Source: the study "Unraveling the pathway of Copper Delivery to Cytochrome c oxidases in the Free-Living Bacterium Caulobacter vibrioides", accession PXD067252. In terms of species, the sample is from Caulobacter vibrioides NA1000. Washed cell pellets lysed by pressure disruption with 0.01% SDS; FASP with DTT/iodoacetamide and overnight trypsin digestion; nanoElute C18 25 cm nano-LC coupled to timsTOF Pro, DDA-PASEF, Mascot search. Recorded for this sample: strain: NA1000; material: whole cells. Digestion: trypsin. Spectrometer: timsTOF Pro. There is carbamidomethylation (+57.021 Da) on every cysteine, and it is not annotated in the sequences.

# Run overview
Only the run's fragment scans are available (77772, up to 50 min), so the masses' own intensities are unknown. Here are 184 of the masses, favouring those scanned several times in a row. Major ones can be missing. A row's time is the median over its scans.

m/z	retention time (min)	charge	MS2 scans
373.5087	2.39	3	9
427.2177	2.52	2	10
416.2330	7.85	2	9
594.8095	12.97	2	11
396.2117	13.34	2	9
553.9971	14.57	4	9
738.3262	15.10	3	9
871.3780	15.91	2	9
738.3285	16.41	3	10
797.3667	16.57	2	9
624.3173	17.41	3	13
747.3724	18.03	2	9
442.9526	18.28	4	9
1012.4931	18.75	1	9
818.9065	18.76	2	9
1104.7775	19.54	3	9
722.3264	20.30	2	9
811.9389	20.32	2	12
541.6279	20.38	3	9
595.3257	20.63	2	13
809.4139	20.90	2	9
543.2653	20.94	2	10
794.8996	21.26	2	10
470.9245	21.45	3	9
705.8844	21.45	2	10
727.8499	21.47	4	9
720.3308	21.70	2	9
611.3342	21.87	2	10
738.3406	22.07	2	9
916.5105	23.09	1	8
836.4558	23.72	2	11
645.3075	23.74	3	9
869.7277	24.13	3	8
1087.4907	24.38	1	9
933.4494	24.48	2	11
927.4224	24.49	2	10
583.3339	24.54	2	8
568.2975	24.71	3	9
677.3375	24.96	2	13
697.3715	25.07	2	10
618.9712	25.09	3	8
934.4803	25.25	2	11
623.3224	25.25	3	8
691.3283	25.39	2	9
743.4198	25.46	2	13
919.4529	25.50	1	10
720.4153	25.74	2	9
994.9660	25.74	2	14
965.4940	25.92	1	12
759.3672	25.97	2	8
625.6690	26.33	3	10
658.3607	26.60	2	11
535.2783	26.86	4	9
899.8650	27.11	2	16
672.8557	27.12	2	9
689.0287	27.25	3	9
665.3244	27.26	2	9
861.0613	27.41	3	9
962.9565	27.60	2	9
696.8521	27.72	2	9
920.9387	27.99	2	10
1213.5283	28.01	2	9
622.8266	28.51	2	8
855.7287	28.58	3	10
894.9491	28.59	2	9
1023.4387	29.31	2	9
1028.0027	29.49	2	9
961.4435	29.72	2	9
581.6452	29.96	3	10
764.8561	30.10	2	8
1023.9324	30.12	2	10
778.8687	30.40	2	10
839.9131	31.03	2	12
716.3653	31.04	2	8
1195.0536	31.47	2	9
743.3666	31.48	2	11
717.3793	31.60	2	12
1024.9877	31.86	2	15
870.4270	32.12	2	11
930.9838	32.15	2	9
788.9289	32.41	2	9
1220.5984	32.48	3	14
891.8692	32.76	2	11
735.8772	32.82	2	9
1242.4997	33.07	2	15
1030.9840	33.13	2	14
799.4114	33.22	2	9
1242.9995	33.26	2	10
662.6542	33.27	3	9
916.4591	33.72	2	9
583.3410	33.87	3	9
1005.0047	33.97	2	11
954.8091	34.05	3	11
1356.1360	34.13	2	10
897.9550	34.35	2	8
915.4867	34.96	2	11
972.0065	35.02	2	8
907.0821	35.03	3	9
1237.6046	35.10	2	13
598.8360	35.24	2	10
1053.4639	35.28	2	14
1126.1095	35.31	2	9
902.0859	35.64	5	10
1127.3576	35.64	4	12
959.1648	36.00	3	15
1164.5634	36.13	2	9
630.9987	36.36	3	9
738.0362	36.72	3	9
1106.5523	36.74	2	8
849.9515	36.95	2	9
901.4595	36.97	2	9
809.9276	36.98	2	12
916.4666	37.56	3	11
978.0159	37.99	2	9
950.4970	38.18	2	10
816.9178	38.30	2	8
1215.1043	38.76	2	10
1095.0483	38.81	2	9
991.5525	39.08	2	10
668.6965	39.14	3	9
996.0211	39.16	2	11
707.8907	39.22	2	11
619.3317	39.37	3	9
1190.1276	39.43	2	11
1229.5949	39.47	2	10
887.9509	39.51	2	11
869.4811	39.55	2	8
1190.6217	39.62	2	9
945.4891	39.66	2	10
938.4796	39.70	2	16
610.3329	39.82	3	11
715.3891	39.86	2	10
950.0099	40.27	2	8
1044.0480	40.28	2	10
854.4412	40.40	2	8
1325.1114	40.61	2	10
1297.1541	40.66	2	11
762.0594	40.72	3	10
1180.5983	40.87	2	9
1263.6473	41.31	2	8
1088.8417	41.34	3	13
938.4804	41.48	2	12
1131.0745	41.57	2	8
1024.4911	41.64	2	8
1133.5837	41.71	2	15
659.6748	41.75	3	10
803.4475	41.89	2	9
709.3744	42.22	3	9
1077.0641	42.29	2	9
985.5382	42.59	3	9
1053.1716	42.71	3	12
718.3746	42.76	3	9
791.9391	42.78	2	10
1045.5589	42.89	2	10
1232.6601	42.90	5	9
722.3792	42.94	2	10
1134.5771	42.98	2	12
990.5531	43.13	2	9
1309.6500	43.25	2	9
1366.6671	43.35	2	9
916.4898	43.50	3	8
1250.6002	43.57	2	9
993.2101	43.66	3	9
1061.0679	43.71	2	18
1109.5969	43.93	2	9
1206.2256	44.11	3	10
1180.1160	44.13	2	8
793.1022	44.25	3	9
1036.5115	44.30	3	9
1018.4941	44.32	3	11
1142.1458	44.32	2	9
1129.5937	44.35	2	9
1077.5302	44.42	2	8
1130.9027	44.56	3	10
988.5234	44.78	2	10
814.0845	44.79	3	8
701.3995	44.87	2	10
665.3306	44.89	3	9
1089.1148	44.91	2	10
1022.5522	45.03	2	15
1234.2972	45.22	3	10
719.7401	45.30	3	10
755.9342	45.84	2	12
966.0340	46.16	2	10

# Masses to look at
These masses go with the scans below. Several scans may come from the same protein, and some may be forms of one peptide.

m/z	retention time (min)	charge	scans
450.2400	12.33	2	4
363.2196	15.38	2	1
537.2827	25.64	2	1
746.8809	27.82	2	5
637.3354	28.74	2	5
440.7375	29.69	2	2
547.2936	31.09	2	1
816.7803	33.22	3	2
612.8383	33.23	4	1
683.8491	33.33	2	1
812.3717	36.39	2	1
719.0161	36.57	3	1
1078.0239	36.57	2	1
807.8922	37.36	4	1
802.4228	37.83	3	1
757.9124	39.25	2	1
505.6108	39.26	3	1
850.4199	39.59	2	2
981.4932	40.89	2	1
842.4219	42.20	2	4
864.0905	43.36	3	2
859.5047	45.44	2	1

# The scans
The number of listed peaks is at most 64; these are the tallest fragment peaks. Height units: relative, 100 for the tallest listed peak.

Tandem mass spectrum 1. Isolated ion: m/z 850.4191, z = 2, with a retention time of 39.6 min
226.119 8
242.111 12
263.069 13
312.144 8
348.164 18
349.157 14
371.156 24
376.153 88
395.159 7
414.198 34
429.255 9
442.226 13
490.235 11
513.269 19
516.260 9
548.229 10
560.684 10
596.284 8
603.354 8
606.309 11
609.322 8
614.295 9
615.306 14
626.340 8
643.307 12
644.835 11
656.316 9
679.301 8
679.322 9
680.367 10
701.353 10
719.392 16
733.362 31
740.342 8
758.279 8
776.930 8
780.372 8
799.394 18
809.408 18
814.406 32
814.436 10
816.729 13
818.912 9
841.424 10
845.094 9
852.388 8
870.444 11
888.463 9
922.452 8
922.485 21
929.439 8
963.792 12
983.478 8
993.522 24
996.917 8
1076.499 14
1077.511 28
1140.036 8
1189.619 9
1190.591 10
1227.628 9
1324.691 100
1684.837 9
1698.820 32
Interpreted peaks: {"y5": 609.322, "y6 +A": 680.367, "y7 +E": 809.408, "y8 +I": 922.485, "y9 +A": 993.522, "y11 +AY": 1227.628, "y12 +P": 1324.691, "y13++ +L": 719.392, "b2 +M[Oxidation]D": 263.069, "b3 +L": 376.153, "b6-CH4SO": 643.307, "a3": 348.164, "precursor-H2O++": 841.424}
Leading candidate: M[Oxidation]DLPAYAIEAEGLYK, 99%

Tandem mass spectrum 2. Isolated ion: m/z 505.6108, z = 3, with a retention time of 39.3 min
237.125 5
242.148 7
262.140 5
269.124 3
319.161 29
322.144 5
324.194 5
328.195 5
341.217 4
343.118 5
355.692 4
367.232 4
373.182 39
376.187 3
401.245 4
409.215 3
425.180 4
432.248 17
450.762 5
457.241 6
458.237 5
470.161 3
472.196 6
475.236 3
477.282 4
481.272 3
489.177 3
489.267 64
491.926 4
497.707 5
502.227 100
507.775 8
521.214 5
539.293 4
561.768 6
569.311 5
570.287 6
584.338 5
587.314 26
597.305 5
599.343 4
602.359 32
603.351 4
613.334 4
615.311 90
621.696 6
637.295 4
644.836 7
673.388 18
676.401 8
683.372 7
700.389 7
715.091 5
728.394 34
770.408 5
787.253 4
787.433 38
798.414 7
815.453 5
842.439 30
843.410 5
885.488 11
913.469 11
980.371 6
Interpreted peaks: {"y2 +DK": 262.140, "y3 +G": 319.161, "y4 +L": 432.248, "y5 +G": 489.267, "y7 +AL": 673.388, "y8 +N": 787.433, "y9++ +L": 450.762, "b3 +RTD": 373.182, "b4 +E": 502.227, "b5 +L": 615.311, "b6 +L": 728.394, "b7 +N": 842.439, "b8 +A": 913.469, "b8++": 457.241, "y6-H2O": 584.338, "y7-H2O++": 328.195, "y8-NH3": 770.408, "b5-H2O": 597.305, "b6-H2O++": 355.692, "a5": 587.314, "internal-ALG": 242.148, "internal-LLN": 341.217}
Leading candidate: RTDELLNALGLGDK, 99%

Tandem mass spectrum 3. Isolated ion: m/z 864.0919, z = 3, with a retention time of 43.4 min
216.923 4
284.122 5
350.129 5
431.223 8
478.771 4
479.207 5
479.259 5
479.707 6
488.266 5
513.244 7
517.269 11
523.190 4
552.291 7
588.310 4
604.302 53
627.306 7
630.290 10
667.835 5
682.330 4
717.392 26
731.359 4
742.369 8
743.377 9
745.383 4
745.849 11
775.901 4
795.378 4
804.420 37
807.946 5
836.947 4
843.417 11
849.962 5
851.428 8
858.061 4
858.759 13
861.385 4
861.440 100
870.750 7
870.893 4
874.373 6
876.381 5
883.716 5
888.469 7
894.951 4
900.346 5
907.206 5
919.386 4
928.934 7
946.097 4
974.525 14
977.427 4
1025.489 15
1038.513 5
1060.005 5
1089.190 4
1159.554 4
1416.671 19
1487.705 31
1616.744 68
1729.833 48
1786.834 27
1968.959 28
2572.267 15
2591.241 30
Interpreted peaks: {"y4": 517.269, "y5 +S": 604.302, "y6 +L": 717.392, "y7 +S": 804.420, "y8 +G": 861.440, "y8++": 431.223, "y9 +I": 974.525, "y10++ +E": 552.291, "b6": 742.369, "b9 +PAD": 1025.489, "b9++": 513.244, "b11++ +LD": 627.306, "b12 +Y": 1416.671, "b13 +A": 1487.705, "b14 +E": 1616.744, "b15 +I": 1729.833, "b16 +G": 1786.834, "y8-H2O": 843.417, "y9-H2O++": 478.771, "y9-NH3++": 479.259, "b17-NH3++": 928.934, "b18-H2O": 1968.959, "internal-PAD": 284.122}
Leading candidate: DEDLRLPADLDYAEIGSLSNEVR, 99%

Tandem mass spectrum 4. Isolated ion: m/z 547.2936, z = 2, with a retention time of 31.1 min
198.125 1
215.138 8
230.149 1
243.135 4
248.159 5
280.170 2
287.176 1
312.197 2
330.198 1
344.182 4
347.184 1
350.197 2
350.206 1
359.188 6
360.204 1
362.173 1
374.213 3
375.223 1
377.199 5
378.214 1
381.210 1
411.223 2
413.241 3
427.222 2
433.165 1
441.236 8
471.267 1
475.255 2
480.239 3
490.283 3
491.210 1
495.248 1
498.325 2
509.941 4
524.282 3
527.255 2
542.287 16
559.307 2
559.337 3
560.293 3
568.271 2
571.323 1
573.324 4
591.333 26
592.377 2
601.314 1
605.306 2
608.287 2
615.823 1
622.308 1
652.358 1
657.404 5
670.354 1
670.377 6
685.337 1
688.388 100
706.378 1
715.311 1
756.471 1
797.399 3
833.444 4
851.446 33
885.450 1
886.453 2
Interpreted peaks: {"y2 +TK": 248.159, "y3 +E": 377.199, "y4 +L": 490.283, "y5 +T": 591.333, "y6 +P": 688.388, "y7 +Y": 851.446, "b2 +EL": 243.135, "y2-H2O": 230.149, "y3-H2O": 359.188, "y5-H2O": 573.324, "y6-H2O": 670.377, "y7-H2O": 833.444, "a2": 215.138, "internal-TLE": 344.182, "internal-LYPT": 475.255}
Leading candidate: ELYPTLETK, 99%

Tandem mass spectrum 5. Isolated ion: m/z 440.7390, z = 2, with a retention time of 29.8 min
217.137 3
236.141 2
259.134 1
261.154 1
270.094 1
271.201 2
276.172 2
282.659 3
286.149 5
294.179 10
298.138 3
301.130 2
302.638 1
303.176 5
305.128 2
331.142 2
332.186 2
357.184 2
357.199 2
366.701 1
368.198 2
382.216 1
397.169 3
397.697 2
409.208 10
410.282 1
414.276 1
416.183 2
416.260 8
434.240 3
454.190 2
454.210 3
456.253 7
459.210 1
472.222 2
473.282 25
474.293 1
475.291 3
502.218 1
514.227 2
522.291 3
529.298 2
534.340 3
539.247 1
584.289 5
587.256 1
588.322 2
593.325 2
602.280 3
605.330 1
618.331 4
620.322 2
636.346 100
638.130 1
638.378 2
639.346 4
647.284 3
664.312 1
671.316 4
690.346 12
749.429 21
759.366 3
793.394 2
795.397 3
Interpreted peaks: {"y3 +GAR": 303.176, "y4 +L": 416.260, "y5 +G": 473.282, "y6 +Y": 636.346, "y7 +I": 749.429, "y3-NH3": 286.149, "y5-NH3": 456.253, "y7-NH3++": 366.701, "a2": 217.137}
Leading candidate: MIYGLGAR, 99%

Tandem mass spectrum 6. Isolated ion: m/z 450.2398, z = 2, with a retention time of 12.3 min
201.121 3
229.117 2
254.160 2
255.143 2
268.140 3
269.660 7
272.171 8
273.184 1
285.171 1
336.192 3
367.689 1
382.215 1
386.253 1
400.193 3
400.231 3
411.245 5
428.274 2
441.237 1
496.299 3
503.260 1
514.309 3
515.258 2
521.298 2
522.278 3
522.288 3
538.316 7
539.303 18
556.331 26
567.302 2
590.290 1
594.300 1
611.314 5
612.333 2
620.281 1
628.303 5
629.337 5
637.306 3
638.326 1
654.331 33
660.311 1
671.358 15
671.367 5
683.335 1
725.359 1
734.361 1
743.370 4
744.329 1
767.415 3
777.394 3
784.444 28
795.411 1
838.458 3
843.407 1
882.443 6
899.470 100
Interpreted peaks: {"y2 +PR": 272.171, "y3 +R": 428.274, "y4 +Q": 556.331, "y5 +D": 671.358, "y6 +I": 784.444, "b2 +DI": 229.117, "b5 +DQR": 628.303, "b6 +P": 725.359, "y2-H2O": 254.160, "y2-NH3": 255.143, "y3-NH3": 411.245, "y4-NH3": 539.303, "y5-NH3": 654.331, "y6-NH3": 767.415, "a2": 201.121, "precursor-H2O++": 441.237, "precursor": 899.470, "internal-DQR": 400.193}
Leading candidate: DIDQRPR, 99%

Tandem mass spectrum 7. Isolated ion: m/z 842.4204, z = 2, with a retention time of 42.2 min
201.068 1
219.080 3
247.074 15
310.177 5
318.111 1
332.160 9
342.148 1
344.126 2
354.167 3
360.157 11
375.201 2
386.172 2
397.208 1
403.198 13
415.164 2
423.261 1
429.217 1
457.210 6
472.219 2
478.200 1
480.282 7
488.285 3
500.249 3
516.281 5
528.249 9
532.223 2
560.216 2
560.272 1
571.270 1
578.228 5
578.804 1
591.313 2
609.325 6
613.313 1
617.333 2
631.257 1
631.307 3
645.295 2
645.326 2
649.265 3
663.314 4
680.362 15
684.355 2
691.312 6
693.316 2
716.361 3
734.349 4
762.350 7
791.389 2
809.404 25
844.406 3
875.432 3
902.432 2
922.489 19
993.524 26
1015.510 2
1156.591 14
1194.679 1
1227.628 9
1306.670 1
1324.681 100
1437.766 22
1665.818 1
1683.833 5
Relative to scan 1, the neutral mass is about 16.00 Da lighter. Recurring here: that scan's y5, y6, y7, y8, y9, y11 and y12. Shifted by that mass: scan 1's b2 to 247.074, b3 to 360.157.
Interpreted peaks: {"y2 +YK": 310.177, "y3 +L": 423.261, "y4 +G": 480.282, "y5 +E": 609.325, "y6 +A": 680.362, "y7 +E": 809.404, "y8 +I": 922.489, "y9 +A": 993.524, "y10 +Y": 1156.591, "y10++": 578.804, "y11 +A": 1227.628, "y12 +P": 1324.681, "y13 +L": 1437.766, "b2 +MD": 247.074, "b3 +L": 360.157, "b4 +P": 457.210, "b5 +A": 528.249, "b6 +Y": 691.312, "b7 +A": 762.350, "b8 +I": 875.432, "y5-H2O": 591.313, "y7-H2O": 791.389, "y12-H2O": 1306.670, "b3-H2O": 342.148, "a2": 219.080, "a3": 332.160, "a4": 429.217, "a6": 663.314, "a7": 734.349, "precursor": 1683.833, "internal-DLPA": 397.208, "internal-PAYA": 403.198, "internal-PAYAI": 516.281, "internal-PAYAIE": 645.326}
Leading candidate: MDLPAYAIEAEGLYK, 99%

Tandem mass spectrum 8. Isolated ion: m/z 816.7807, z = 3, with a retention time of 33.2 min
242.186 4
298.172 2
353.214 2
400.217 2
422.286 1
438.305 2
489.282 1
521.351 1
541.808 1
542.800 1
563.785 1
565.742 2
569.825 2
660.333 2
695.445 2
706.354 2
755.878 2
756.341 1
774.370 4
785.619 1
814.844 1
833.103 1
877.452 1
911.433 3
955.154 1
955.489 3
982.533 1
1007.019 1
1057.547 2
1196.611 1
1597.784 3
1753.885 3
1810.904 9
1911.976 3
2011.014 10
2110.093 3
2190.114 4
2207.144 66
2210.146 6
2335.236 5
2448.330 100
Interpreted peaks: {"y6": 660.333, "y7 +N": 774.370, "y8 +H": 911.433, "y11 +ATL": 1196.611, "y13++ +TN": 706.354, "y14++ +V": 755.878, "y15 +S": 1597.784, "y17 +GV": 1753.885, "y17++": 877.452, "y18 +G": 1810.904, "y19++ +V": 955.489, "y20 +T": 2011.014, "y21 +V": 2110.093, "y22 +P": 2207.144, "y23 +K": 2335.236, "b2 +LK": 242.186, "b4 +PV": 438.305, "b7 +TVG": 695.445, "y22-NH3": 2190.114, "b5-H2O": 521.351, "precursor": 2448.330, "internal-NATL": 400.217}
Leading candidate: LKPVTVGGVSVTNATLHNGDEIAR, 99%

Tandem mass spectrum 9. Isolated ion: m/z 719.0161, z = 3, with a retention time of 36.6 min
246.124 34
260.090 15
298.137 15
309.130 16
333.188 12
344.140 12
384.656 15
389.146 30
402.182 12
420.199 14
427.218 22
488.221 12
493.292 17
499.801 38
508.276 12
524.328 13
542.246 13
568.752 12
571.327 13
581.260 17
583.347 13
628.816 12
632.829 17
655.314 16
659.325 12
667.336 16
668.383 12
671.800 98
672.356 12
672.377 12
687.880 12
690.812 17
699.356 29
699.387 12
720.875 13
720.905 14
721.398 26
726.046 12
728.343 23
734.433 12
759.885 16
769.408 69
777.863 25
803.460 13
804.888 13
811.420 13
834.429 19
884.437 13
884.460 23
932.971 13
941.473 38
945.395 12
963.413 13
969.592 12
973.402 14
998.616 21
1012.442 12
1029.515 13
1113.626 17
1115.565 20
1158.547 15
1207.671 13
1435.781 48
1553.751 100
Interpreted peaks: {"y3 +SAR": 333.188, "y10": 963.413, "y15++": 671.800, "y16++ +I": 728.343, "y17++ +V": 777.863, "y18++ +I": 834.429, "y20++ +DV": 941.473, "b3 +SWD": 389.146, "b4 +V": 488.221, "a2": 246.124, "internal-GGGH": 309.130}
Leading candidate: SWDVIVIGGGHAGCEAAAASAR, 90%

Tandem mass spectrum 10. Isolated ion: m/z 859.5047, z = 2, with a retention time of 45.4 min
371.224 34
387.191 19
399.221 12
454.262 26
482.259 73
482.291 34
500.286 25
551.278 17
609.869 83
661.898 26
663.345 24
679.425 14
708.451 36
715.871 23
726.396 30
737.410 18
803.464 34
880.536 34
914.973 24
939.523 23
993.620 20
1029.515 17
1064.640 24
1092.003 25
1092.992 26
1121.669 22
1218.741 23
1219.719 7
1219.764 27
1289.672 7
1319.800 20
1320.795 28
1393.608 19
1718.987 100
Interpreted peaks: {"y4": 482.291, "y6 +LL": 708.451, "y8 +TA": 880.536, "y9 +L": 993.620, "y10 +A": 1064.640, "y11 +G": 1121.669, "y12 +P": 1218.741, "y12++": 609.869, "y13 +T": 1319.800, "b4": 399.221, "b10": 939.523, "b5-H2O": 482.259, "y13 iso1": 1320.795}
Leading candidate: IEGVTPGALTALLAHVR, 99%

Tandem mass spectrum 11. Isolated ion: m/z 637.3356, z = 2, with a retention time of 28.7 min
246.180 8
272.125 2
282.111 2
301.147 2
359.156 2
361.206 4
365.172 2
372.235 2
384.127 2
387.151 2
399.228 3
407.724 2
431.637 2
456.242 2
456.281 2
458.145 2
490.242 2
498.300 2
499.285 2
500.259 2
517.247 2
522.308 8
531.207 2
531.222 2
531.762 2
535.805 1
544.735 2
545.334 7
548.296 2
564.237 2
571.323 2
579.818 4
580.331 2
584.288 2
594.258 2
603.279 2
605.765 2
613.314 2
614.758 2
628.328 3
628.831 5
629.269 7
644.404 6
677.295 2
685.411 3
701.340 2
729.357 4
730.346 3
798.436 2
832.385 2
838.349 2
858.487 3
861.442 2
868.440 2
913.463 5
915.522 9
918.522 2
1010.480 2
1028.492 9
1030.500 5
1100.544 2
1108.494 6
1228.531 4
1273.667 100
Interpreted peaks: none
Leading candidate: unassigned

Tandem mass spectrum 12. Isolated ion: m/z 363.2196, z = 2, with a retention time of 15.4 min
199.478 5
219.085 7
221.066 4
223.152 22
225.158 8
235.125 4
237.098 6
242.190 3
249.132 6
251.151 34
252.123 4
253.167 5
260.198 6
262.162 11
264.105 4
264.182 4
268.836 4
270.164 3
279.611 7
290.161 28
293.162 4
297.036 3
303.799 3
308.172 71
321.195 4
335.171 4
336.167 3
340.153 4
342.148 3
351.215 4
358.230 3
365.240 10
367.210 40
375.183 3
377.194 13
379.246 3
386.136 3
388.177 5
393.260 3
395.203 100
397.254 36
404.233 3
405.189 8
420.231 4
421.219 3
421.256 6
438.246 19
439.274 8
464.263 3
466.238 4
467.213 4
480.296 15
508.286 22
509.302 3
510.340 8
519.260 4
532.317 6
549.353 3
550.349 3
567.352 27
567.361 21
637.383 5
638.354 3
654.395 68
Interpreted peaks: {"y2 +IK": 260.198, "y3 +H": 397.254, "y4 +L": 510.340, "y5 +G": 567.361, "y6 +S": 654.395, "b5": 466.238, "b6++ +I": 290.161, "y3-H2O": 379.246, "a5": 438.246, "internal-GLH": 308.172, "internal-SGLH": 395.203, "internal-GLHI": 421.256}
Leading candidate: ASGLHIK, 99%

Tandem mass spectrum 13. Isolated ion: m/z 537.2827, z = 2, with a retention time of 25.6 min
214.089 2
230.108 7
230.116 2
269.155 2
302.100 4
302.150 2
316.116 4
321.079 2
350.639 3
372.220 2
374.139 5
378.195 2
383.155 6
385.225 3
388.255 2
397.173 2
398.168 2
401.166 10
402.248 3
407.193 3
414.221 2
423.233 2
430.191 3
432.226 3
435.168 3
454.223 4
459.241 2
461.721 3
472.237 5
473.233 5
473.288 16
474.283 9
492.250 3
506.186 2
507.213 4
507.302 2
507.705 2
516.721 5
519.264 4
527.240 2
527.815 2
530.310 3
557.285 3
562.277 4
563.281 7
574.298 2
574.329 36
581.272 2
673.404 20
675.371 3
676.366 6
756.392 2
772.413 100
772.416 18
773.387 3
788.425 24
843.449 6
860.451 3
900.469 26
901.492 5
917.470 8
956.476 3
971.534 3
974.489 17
Interpreted peaks: {"y3 +NLR": 402.248, "y4 +A": 473.288, "y5 +T": 574.329, "y6 +V": 673.404, "y7 +D": 788.425, "y8 +E": 917.470, "y8++": 459.241, "y9 +G": 974.489, "b4": 401.166, "y3-NH3": 385.225, "y9-H2O": 956.476, "b4-H2O": 383.155, "internal-GED": 302.100}
Leading candidate: VGEDVTANLR, 99%
Probably co-isolated: TAGAPLNCIR/2 at m/z 536.78, with b3 230.116, y4 562.277, y6 772.416, y7 843.449, y8 900.469

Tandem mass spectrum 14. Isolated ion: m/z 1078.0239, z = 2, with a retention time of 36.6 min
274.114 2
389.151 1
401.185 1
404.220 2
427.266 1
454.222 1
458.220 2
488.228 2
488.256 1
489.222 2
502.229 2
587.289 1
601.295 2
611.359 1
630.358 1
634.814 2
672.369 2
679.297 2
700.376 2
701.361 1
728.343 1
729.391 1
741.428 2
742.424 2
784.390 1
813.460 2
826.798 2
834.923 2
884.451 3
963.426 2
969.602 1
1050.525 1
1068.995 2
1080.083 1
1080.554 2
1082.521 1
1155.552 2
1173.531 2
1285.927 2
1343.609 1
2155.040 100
The same neutral mass as scan 9, at another charge and at about the same time. Recurring here: that scan's b3, y10 and y16++.
Interpreted peaks: {"y4": 404.220, "y10": 963.426, "y16++": 728.343, "b2 +SW": 274.114, "b3 +D": 389.151, "b5 +VI": 601.295, "b6 +V": 700.376, "b7 +I": 813.460, "a6": 672.369, "precursor-H2O++": 1068.995, "precursor": 2155.040}
Leading candidate: SWDVIVIGGGHAGCEAAAASAR, 90%

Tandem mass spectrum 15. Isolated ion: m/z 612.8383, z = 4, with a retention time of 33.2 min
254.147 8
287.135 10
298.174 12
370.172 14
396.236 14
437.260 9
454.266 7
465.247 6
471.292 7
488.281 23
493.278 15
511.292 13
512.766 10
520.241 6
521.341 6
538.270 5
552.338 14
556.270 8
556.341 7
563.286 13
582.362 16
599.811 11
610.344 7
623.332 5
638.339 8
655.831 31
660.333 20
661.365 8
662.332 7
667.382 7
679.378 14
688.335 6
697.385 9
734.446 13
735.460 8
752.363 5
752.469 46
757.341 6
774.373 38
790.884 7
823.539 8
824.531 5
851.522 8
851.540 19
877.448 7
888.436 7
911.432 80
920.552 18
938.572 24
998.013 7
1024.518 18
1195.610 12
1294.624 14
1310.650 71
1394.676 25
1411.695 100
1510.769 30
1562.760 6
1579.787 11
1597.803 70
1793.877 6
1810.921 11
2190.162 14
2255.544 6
The same neutral mass as scan 8, in a different charge state and at about the same time. The peaks in common include scan 8's y6, y7, y8, y15, y17++ and y18.
Interpreted peaks: {"y4": 488.281, "y6 +GD": 660.333, "y7 +N": 774.373, "y8 +H": 911.432, "y9 +L": 1024.518, "y9++": 512.766, "y10++ +T": 563.286, "y12 +NA": 1310.650, "y12++": 655.831, "y13 +T": 1411.695, "y14 +V": 1510.769, "y15 +S": 1597.803, "y17++ +GV": 877.448, "y18 +G": 1810.921, "b8": 752.469, "b9 +V": 851.540, "b10 +S": 938.572, "y7-NH3": 757.341, "y13-NH3": 1394.676, "y15-H2O": 1579.787, "y15-NH3++": 790.884, "y18-NH3": 1793.877, "b5-H2O": 521.341, "b8-H2O": 734.446, "b10-H2O": 920.552, "a9": 823.539, "internal-TNA": 287.135, "internal-PVTVG": 454.266, "internal-PVTVGG": 511.292}
Leading candidate: LKPVTVGGVSVTNATLHNGDEIAR, 99%

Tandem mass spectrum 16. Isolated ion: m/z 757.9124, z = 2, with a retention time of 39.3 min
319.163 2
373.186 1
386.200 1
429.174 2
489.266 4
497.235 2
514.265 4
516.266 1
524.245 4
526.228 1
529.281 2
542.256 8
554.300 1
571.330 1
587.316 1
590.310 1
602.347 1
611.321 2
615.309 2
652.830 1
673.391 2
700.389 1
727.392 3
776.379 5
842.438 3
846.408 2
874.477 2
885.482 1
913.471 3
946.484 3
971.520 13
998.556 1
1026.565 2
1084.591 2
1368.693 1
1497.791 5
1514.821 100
Same neutral mass as scan 2, at another charge and at about the same time. The peaks in common include scan 2's b3, b5, b7, b8, y3, y5 and y7.
Interpreted peaks: {"y3 +GDK": 319.163, "y5 +GL": 489.266, "y6 +L": 602.347, "y7 +A": 673.391, "b3 +RTD": 373.186, "b5 +EL": 615.309, "b7 +LN": 842.438, "b8 +A": 913.471, "b9 +L": 1026.565, "b13": 1368.693, "a5": 587.316, "a8": 885.482, "precursor": 1514.821}
Leading candidate: RTDELLNALGLGDK, 90%

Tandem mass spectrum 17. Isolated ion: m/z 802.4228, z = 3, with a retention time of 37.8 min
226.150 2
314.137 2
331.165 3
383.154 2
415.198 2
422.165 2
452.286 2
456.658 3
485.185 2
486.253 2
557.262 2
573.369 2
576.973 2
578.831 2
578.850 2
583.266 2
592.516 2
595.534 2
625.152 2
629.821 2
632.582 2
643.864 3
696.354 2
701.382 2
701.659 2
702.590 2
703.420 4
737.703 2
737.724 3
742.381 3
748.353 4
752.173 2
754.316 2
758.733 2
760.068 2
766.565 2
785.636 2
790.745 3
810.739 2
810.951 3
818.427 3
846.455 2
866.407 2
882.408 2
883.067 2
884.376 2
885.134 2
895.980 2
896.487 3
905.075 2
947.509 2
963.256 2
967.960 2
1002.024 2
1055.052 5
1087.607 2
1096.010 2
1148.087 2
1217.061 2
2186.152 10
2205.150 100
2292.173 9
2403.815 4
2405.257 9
Interpreted peaks: {"y7": 703.420, "y8 +D": 818.427, "y11++ +PKI": 578.831, "y16++": 846.455, "y17++ +V": 895.980, "y21": 2205.150, "y22 +S": 2292.173, "y19-H2O++": 1002.024, "b7-H2O": 696.354, "precursor": 2405.257, "internal-PSE": 314.137, "y17++ iso1": 896.487}
Leading candidate: ISPSETVAYTAEPKIDGLSASLR, 90%

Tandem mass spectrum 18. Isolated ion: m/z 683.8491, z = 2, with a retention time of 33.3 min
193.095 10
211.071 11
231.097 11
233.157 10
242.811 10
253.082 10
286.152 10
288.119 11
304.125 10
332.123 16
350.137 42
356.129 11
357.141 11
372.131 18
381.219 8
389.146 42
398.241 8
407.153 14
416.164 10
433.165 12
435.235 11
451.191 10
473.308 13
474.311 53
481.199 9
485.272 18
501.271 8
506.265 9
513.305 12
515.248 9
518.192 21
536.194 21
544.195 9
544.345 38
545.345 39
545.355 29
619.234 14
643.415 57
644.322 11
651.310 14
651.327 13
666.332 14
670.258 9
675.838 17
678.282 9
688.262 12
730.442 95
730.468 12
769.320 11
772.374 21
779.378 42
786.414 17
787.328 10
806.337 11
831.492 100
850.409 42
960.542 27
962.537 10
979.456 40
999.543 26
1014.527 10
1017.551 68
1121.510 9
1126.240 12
Interpreted peaks: {"y4": 473.308, "y5 +A": 544.345, "y6 +V": 643.415, "y7 +S": 730.442, "y8 +T": 831.492, "y9 +E": 960.542, "y10 +G": 1017.551, "b3 +EGY": 350.137, "b4 +G": 407.153, "b5 +E": 536.194, "b11": 1121.510, "y10-H2O": 999.543, "b3-H2O": 332.123, "b4-H2O": 389.146, "b5-H2O": 518.192, "b6-H2O": 619.234, "internal-ET": 231.097, "internal-GET": 288.119, "internal-VANL": 398.241}
Leading candidate: EGYGETSVANLVK, 99%
Probably co-isolated: AAFVEAQSELM[Oxidation]R/2 at m/z 684.34, with y3 435.235, y5 651.310, y7 850.409, y8 979.456

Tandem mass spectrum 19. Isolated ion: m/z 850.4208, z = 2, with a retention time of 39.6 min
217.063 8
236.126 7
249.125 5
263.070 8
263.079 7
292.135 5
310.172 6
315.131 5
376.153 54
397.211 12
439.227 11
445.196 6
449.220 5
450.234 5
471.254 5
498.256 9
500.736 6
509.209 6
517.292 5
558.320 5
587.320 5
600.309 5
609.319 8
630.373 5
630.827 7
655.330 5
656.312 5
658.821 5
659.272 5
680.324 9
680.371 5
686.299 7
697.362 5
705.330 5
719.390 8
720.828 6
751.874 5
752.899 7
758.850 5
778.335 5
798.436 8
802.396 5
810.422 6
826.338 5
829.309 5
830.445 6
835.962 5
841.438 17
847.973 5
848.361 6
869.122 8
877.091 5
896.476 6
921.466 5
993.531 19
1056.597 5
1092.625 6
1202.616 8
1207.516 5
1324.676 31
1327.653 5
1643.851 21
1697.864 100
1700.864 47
The same precursor as scan 1 and at about the same time. Recurring here: that scan's b2, b3, y5, y6, y9, y12 and y13++.
Interpreted peaks: {"y2 +YK": 310.172, "y5 +EGL": 609.319, "y6 +A": 680.371, "y9 +AIE": 993.531, "y12 +PAY": 1324.676, "y13++ +L": 719.390, "b2 +M[Oxidation]D": 263.070, "b3 +L": 376.153, "b7": 778.335}
Leading candidate: M[Oxidation]DLPAYAIEAEGLYK, 99%

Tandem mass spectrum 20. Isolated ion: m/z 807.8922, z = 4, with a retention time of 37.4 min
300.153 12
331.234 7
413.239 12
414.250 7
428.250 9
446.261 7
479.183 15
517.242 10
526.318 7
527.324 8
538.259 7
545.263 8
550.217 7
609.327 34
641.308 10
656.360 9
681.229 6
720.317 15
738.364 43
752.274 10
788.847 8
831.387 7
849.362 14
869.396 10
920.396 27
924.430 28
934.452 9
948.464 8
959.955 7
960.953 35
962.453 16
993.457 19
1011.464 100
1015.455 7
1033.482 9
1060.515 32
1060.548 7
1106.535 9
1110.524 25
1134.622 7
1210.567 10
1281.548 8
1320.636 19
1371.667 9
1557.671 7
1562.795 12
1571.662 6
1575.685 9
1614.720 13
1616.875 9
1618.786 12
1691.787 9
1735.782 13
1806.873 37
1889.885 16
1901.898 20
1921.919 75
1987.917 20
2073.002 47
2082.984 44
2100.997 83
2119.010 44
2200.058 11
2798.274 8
Interpreted peaks: {"y3 +ALK": 331.234, "y4 +D": 446.261, "y5 +Y": 609.327, "y6 +E": 738.364, "y8 +DA": 924.430, "y9 +S": 1011.464, "y10 +V": 1110.524, "b3 +LAD": 300.153, "b4 +L": 413.239, "b5 +L": 526.318, "b11": 1134.622, "b14 +YHQ": 1562.795, "b16 +ED": 1806.873, "b17++ +N": 960.953, "b19 +PT": 2119.010, "b22++ +VSD": 1210.567, "y4-H2O": 428.250, "y9-H2O": 993.457, "y25-H2O": 2798.274, "b19-H2O": 2100.997, "b20-H2O": 2200.058}
Leading candidate: LADLLATHDIAYHQEDNPTVSDAEYDALK, 99%

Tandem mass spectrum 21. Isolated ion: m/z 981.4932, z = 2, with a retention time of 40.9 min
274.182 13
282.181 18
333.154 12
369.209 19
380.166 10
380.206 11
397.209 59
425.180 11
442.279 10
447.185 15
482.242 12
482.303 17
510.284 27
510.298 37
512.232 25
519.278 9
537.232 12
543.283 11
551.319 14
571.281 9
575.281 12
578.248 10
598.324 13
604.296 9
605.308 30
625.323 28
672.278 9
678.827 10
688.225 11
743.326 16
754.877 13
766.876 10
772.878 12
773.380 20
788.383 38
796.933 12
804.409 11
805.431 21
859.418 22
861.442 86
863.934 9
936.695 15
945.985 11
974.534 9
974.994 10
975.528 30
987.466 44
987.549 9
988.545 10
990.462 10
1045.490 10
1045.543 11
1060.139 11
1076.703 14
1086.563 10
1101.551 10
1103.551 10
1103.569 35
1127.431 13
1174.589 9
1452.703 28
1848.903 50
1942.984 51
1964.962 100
Against scan 3, the neutral mass is about 628.28 Da lighter. Shared peaks include that scan's y5, y7, y8 and y9. Moved by the same mass: that scan's b9 to 397.209 (b4 here), b12 to 788.383 (b7 here), b13 to 859.418 (b8 here), b15 to 1101.551 (b10 here).
Interpreted peaks: {"y2 +VR": 274.182, "y5 +SNE": 604.296, "y7 +SL": 804.409, "y8 +G": 861.442, "y9 +I": 974.534, "y10 +E": 1103.569, "y11 +A": 1174.589, "y13 +DY": 1452.703, "y17": 1848.903, "b3 +LPA": 282.181, "b4 +D": 397.209, "b5 +L": 510.298, "b6 +D": 625.323, "b7 +Y": 788.383, "b8 +A": 859.418, "b10 +EI": 1101.551, "y10-NH3": 1086.563, "y10-H2O++": 543.283, "internal-PADLD": 512.232}
Leading candidate: LPADLDYAEIGSLSNEVR, 99%

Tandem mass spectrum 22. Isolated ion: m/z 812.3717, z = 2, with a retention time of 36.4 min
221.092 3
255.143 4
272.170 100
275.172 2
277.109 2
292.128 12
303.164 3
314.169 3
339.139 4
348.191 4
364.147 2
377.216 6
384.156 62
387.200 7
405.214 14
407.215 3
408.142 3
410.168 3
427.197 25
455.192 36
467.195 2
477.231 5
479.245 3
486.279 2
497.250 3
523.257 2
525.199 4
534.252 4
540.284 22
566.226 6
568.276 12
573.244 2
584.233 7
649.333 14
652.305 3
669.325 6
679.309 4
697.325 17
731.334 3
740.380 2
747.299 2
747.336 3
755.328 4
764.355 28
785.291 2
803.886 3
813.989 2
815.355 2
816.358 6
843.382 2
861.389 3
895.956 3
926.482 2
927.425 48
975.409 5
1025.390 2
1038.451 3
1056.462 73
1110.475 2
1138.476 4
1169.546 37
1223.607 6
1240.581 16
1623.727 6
Interpreted peaks: {"y2 +PR": 272.170, "y3 +D": 387.200, "y5 +YV": 649.333, "y6 +D": 764.355, "y7 +Y": 927.425, "y8 +E": 1056.462, "y9 +I": 1169.546, "y10 +A": 1240.581, "b2 +YG": 221.092, "b3 +Y": 384.156, "b4 +A": 455.192, "b5 +I": 568.276, "b6 +E": 697.325, "b8 +YD": 975.409, "b9 +Y": 1138.476, "y2-NH3": 255.143, "y6-NH3": 747.336, "y8-H2O": 1038.451, "b6-H2O": 679.309, "a4": 427.197, "a5": 540.284, "a6": 669.325, "a9": 1110.475, "precursor": 1623.727, "internal-GYA": 292.128, "internal-AIE": 314.169, "internal-YAI": 348.191, "internal-GYAI": 405.214, "internal-EYD": 408.142, "internal-YAIE": 477.231}
Leading candidate: YGYAIEYDYVDPR, 99%

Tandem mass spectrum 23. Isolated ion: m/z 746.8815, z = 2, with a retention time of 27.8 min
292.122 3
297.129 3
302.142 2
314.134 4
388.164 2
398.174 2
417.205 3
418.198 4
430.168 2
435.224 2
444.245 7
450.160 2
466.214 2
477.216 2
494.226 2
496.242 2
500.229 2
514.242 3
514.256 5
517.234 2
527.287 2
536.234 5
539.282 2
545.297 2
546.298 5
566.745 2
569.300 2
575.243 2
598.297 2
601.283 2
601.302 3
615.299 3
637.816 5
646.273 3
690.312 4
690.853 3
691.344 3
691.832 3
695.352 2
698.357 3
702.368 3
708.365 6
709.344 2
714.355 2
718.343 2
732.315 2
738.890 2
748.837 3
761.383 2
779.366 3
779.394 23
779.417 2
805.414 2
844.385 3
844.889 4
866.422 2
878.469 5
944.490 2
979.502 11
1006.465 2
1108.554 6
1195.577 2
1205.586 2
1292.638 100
Interpreted peaks: {"y4": 444.245, "y5 +T": 545.297, "y6 +Y": 708.365, "y7 +A": 779.394, "y8 +V": 878.469, "y9 +T": 979.502, "y10 +E": 1108.554, "y11 +S": 1195.577, "y11++": 598.297, "y12 +P": 1292.638, "b5": 514.256, "b6 +T": 615.299, "b7 +V": 714.355, "y5-H2O": 527.287, "y7-H2O": 761.383, "y12-H2O++": 637.816, "b5-H2O": 496.242, "internal-PSE": 314.134, "internal-TVAY": 435.224}
Leading candidate: ISPSETVAYTAEPK, 99%

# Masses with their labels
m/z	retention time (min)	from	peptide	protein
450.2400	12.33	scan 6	DIDQRPR	ABC transporter ATP-binding protein (A0A0H3C4N4)
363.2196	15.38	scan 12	ASGLHIK	ABC transporter ATP-binding protein (A0A0H3C4N4)
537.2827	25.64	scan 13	VGEDVTANLR	ligA
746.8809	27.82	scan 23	ISPSETVAYTAEPK	ligA
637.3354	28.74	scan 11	not assigned	-
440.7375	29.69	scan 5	MIYGLGAR	ligA
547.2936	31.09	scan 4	ELYPTLETK	mnmG
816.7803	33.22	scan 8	LKPVTVGGVSVTNATLHNGDEIAR	ligA
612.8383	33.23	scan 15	LKPVTVGGVSVTNATLHNGDEIAR	ligA
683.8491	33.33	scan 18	EGYGETSVANLVK	ligA
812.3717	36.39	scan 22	YGYAIEYDYVDPR	mnmG
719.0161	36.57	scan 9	SWDVIVIGGGHAGCEAAAASAR	mnmG
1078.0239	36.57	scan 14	SWDVIVIGGGHAGCEAAAASAR	mnmG
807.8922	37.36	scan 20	LADLLATHDIAYHQEDNPTVSDAEYDALK	ligA
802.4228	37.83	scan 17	ISPSETVAYTAEPKIDGLSASLR	ligA
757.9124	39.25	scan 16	RTDELLNALGLGDK	ABC transporter ATP-binding protein (A0A0H3C4N4)
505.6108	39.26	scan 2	RTDELLNALGLGDK	ABC transporter ATP-binding protein (A0A0H3C4N4)
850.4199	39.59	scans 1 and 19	M[Oxidation]DLPAYAIEAEGLYK	ABC transporter ATP-binding protein (A0A0H3C4N4)
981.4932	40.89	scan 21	LPADLDYAEIGSLSNEVR	mnmG
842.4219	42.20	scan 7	MDLPAYAIEAEGLYK	ABC transporter ATP-binding protein (A0A0H3C4N4)
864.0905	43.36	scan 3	DEDLRLPADLDYAEIGSLSNEVR	mnmG
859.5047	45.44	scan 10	IEGVTPGALTALLAHVR	mnmG

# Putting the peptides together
- Scans 1, 2, 6, 7, 12, 16 and 19: 4 peptides of ABC transporter ATP-binding protein (CCNA_00188, A0A0H3C4N4). These scans cover residues 1-15, 76-82, 122-135 and 285-291 of its 320 residues.
- Scans 3, 4, 9, 10, 14, 21 and 22: 6 peptides of tRNA uridine 5-carboxymethylaminomethyl modification enzyme MnmG (mnmG, B8GW33). These scans cover residues 4-25, 336-357, 558-580 and 597-613 of its 618 residues.
- Scans 5, 8, 13, 15, 17, 18, 20 and 23: 7 peptides of DNA ligase (ligA, B8H5Y7). These scans cover residues 21-49, 114-136, 153-162, 355-378, 510-522 and 535-542 of its 783 residues.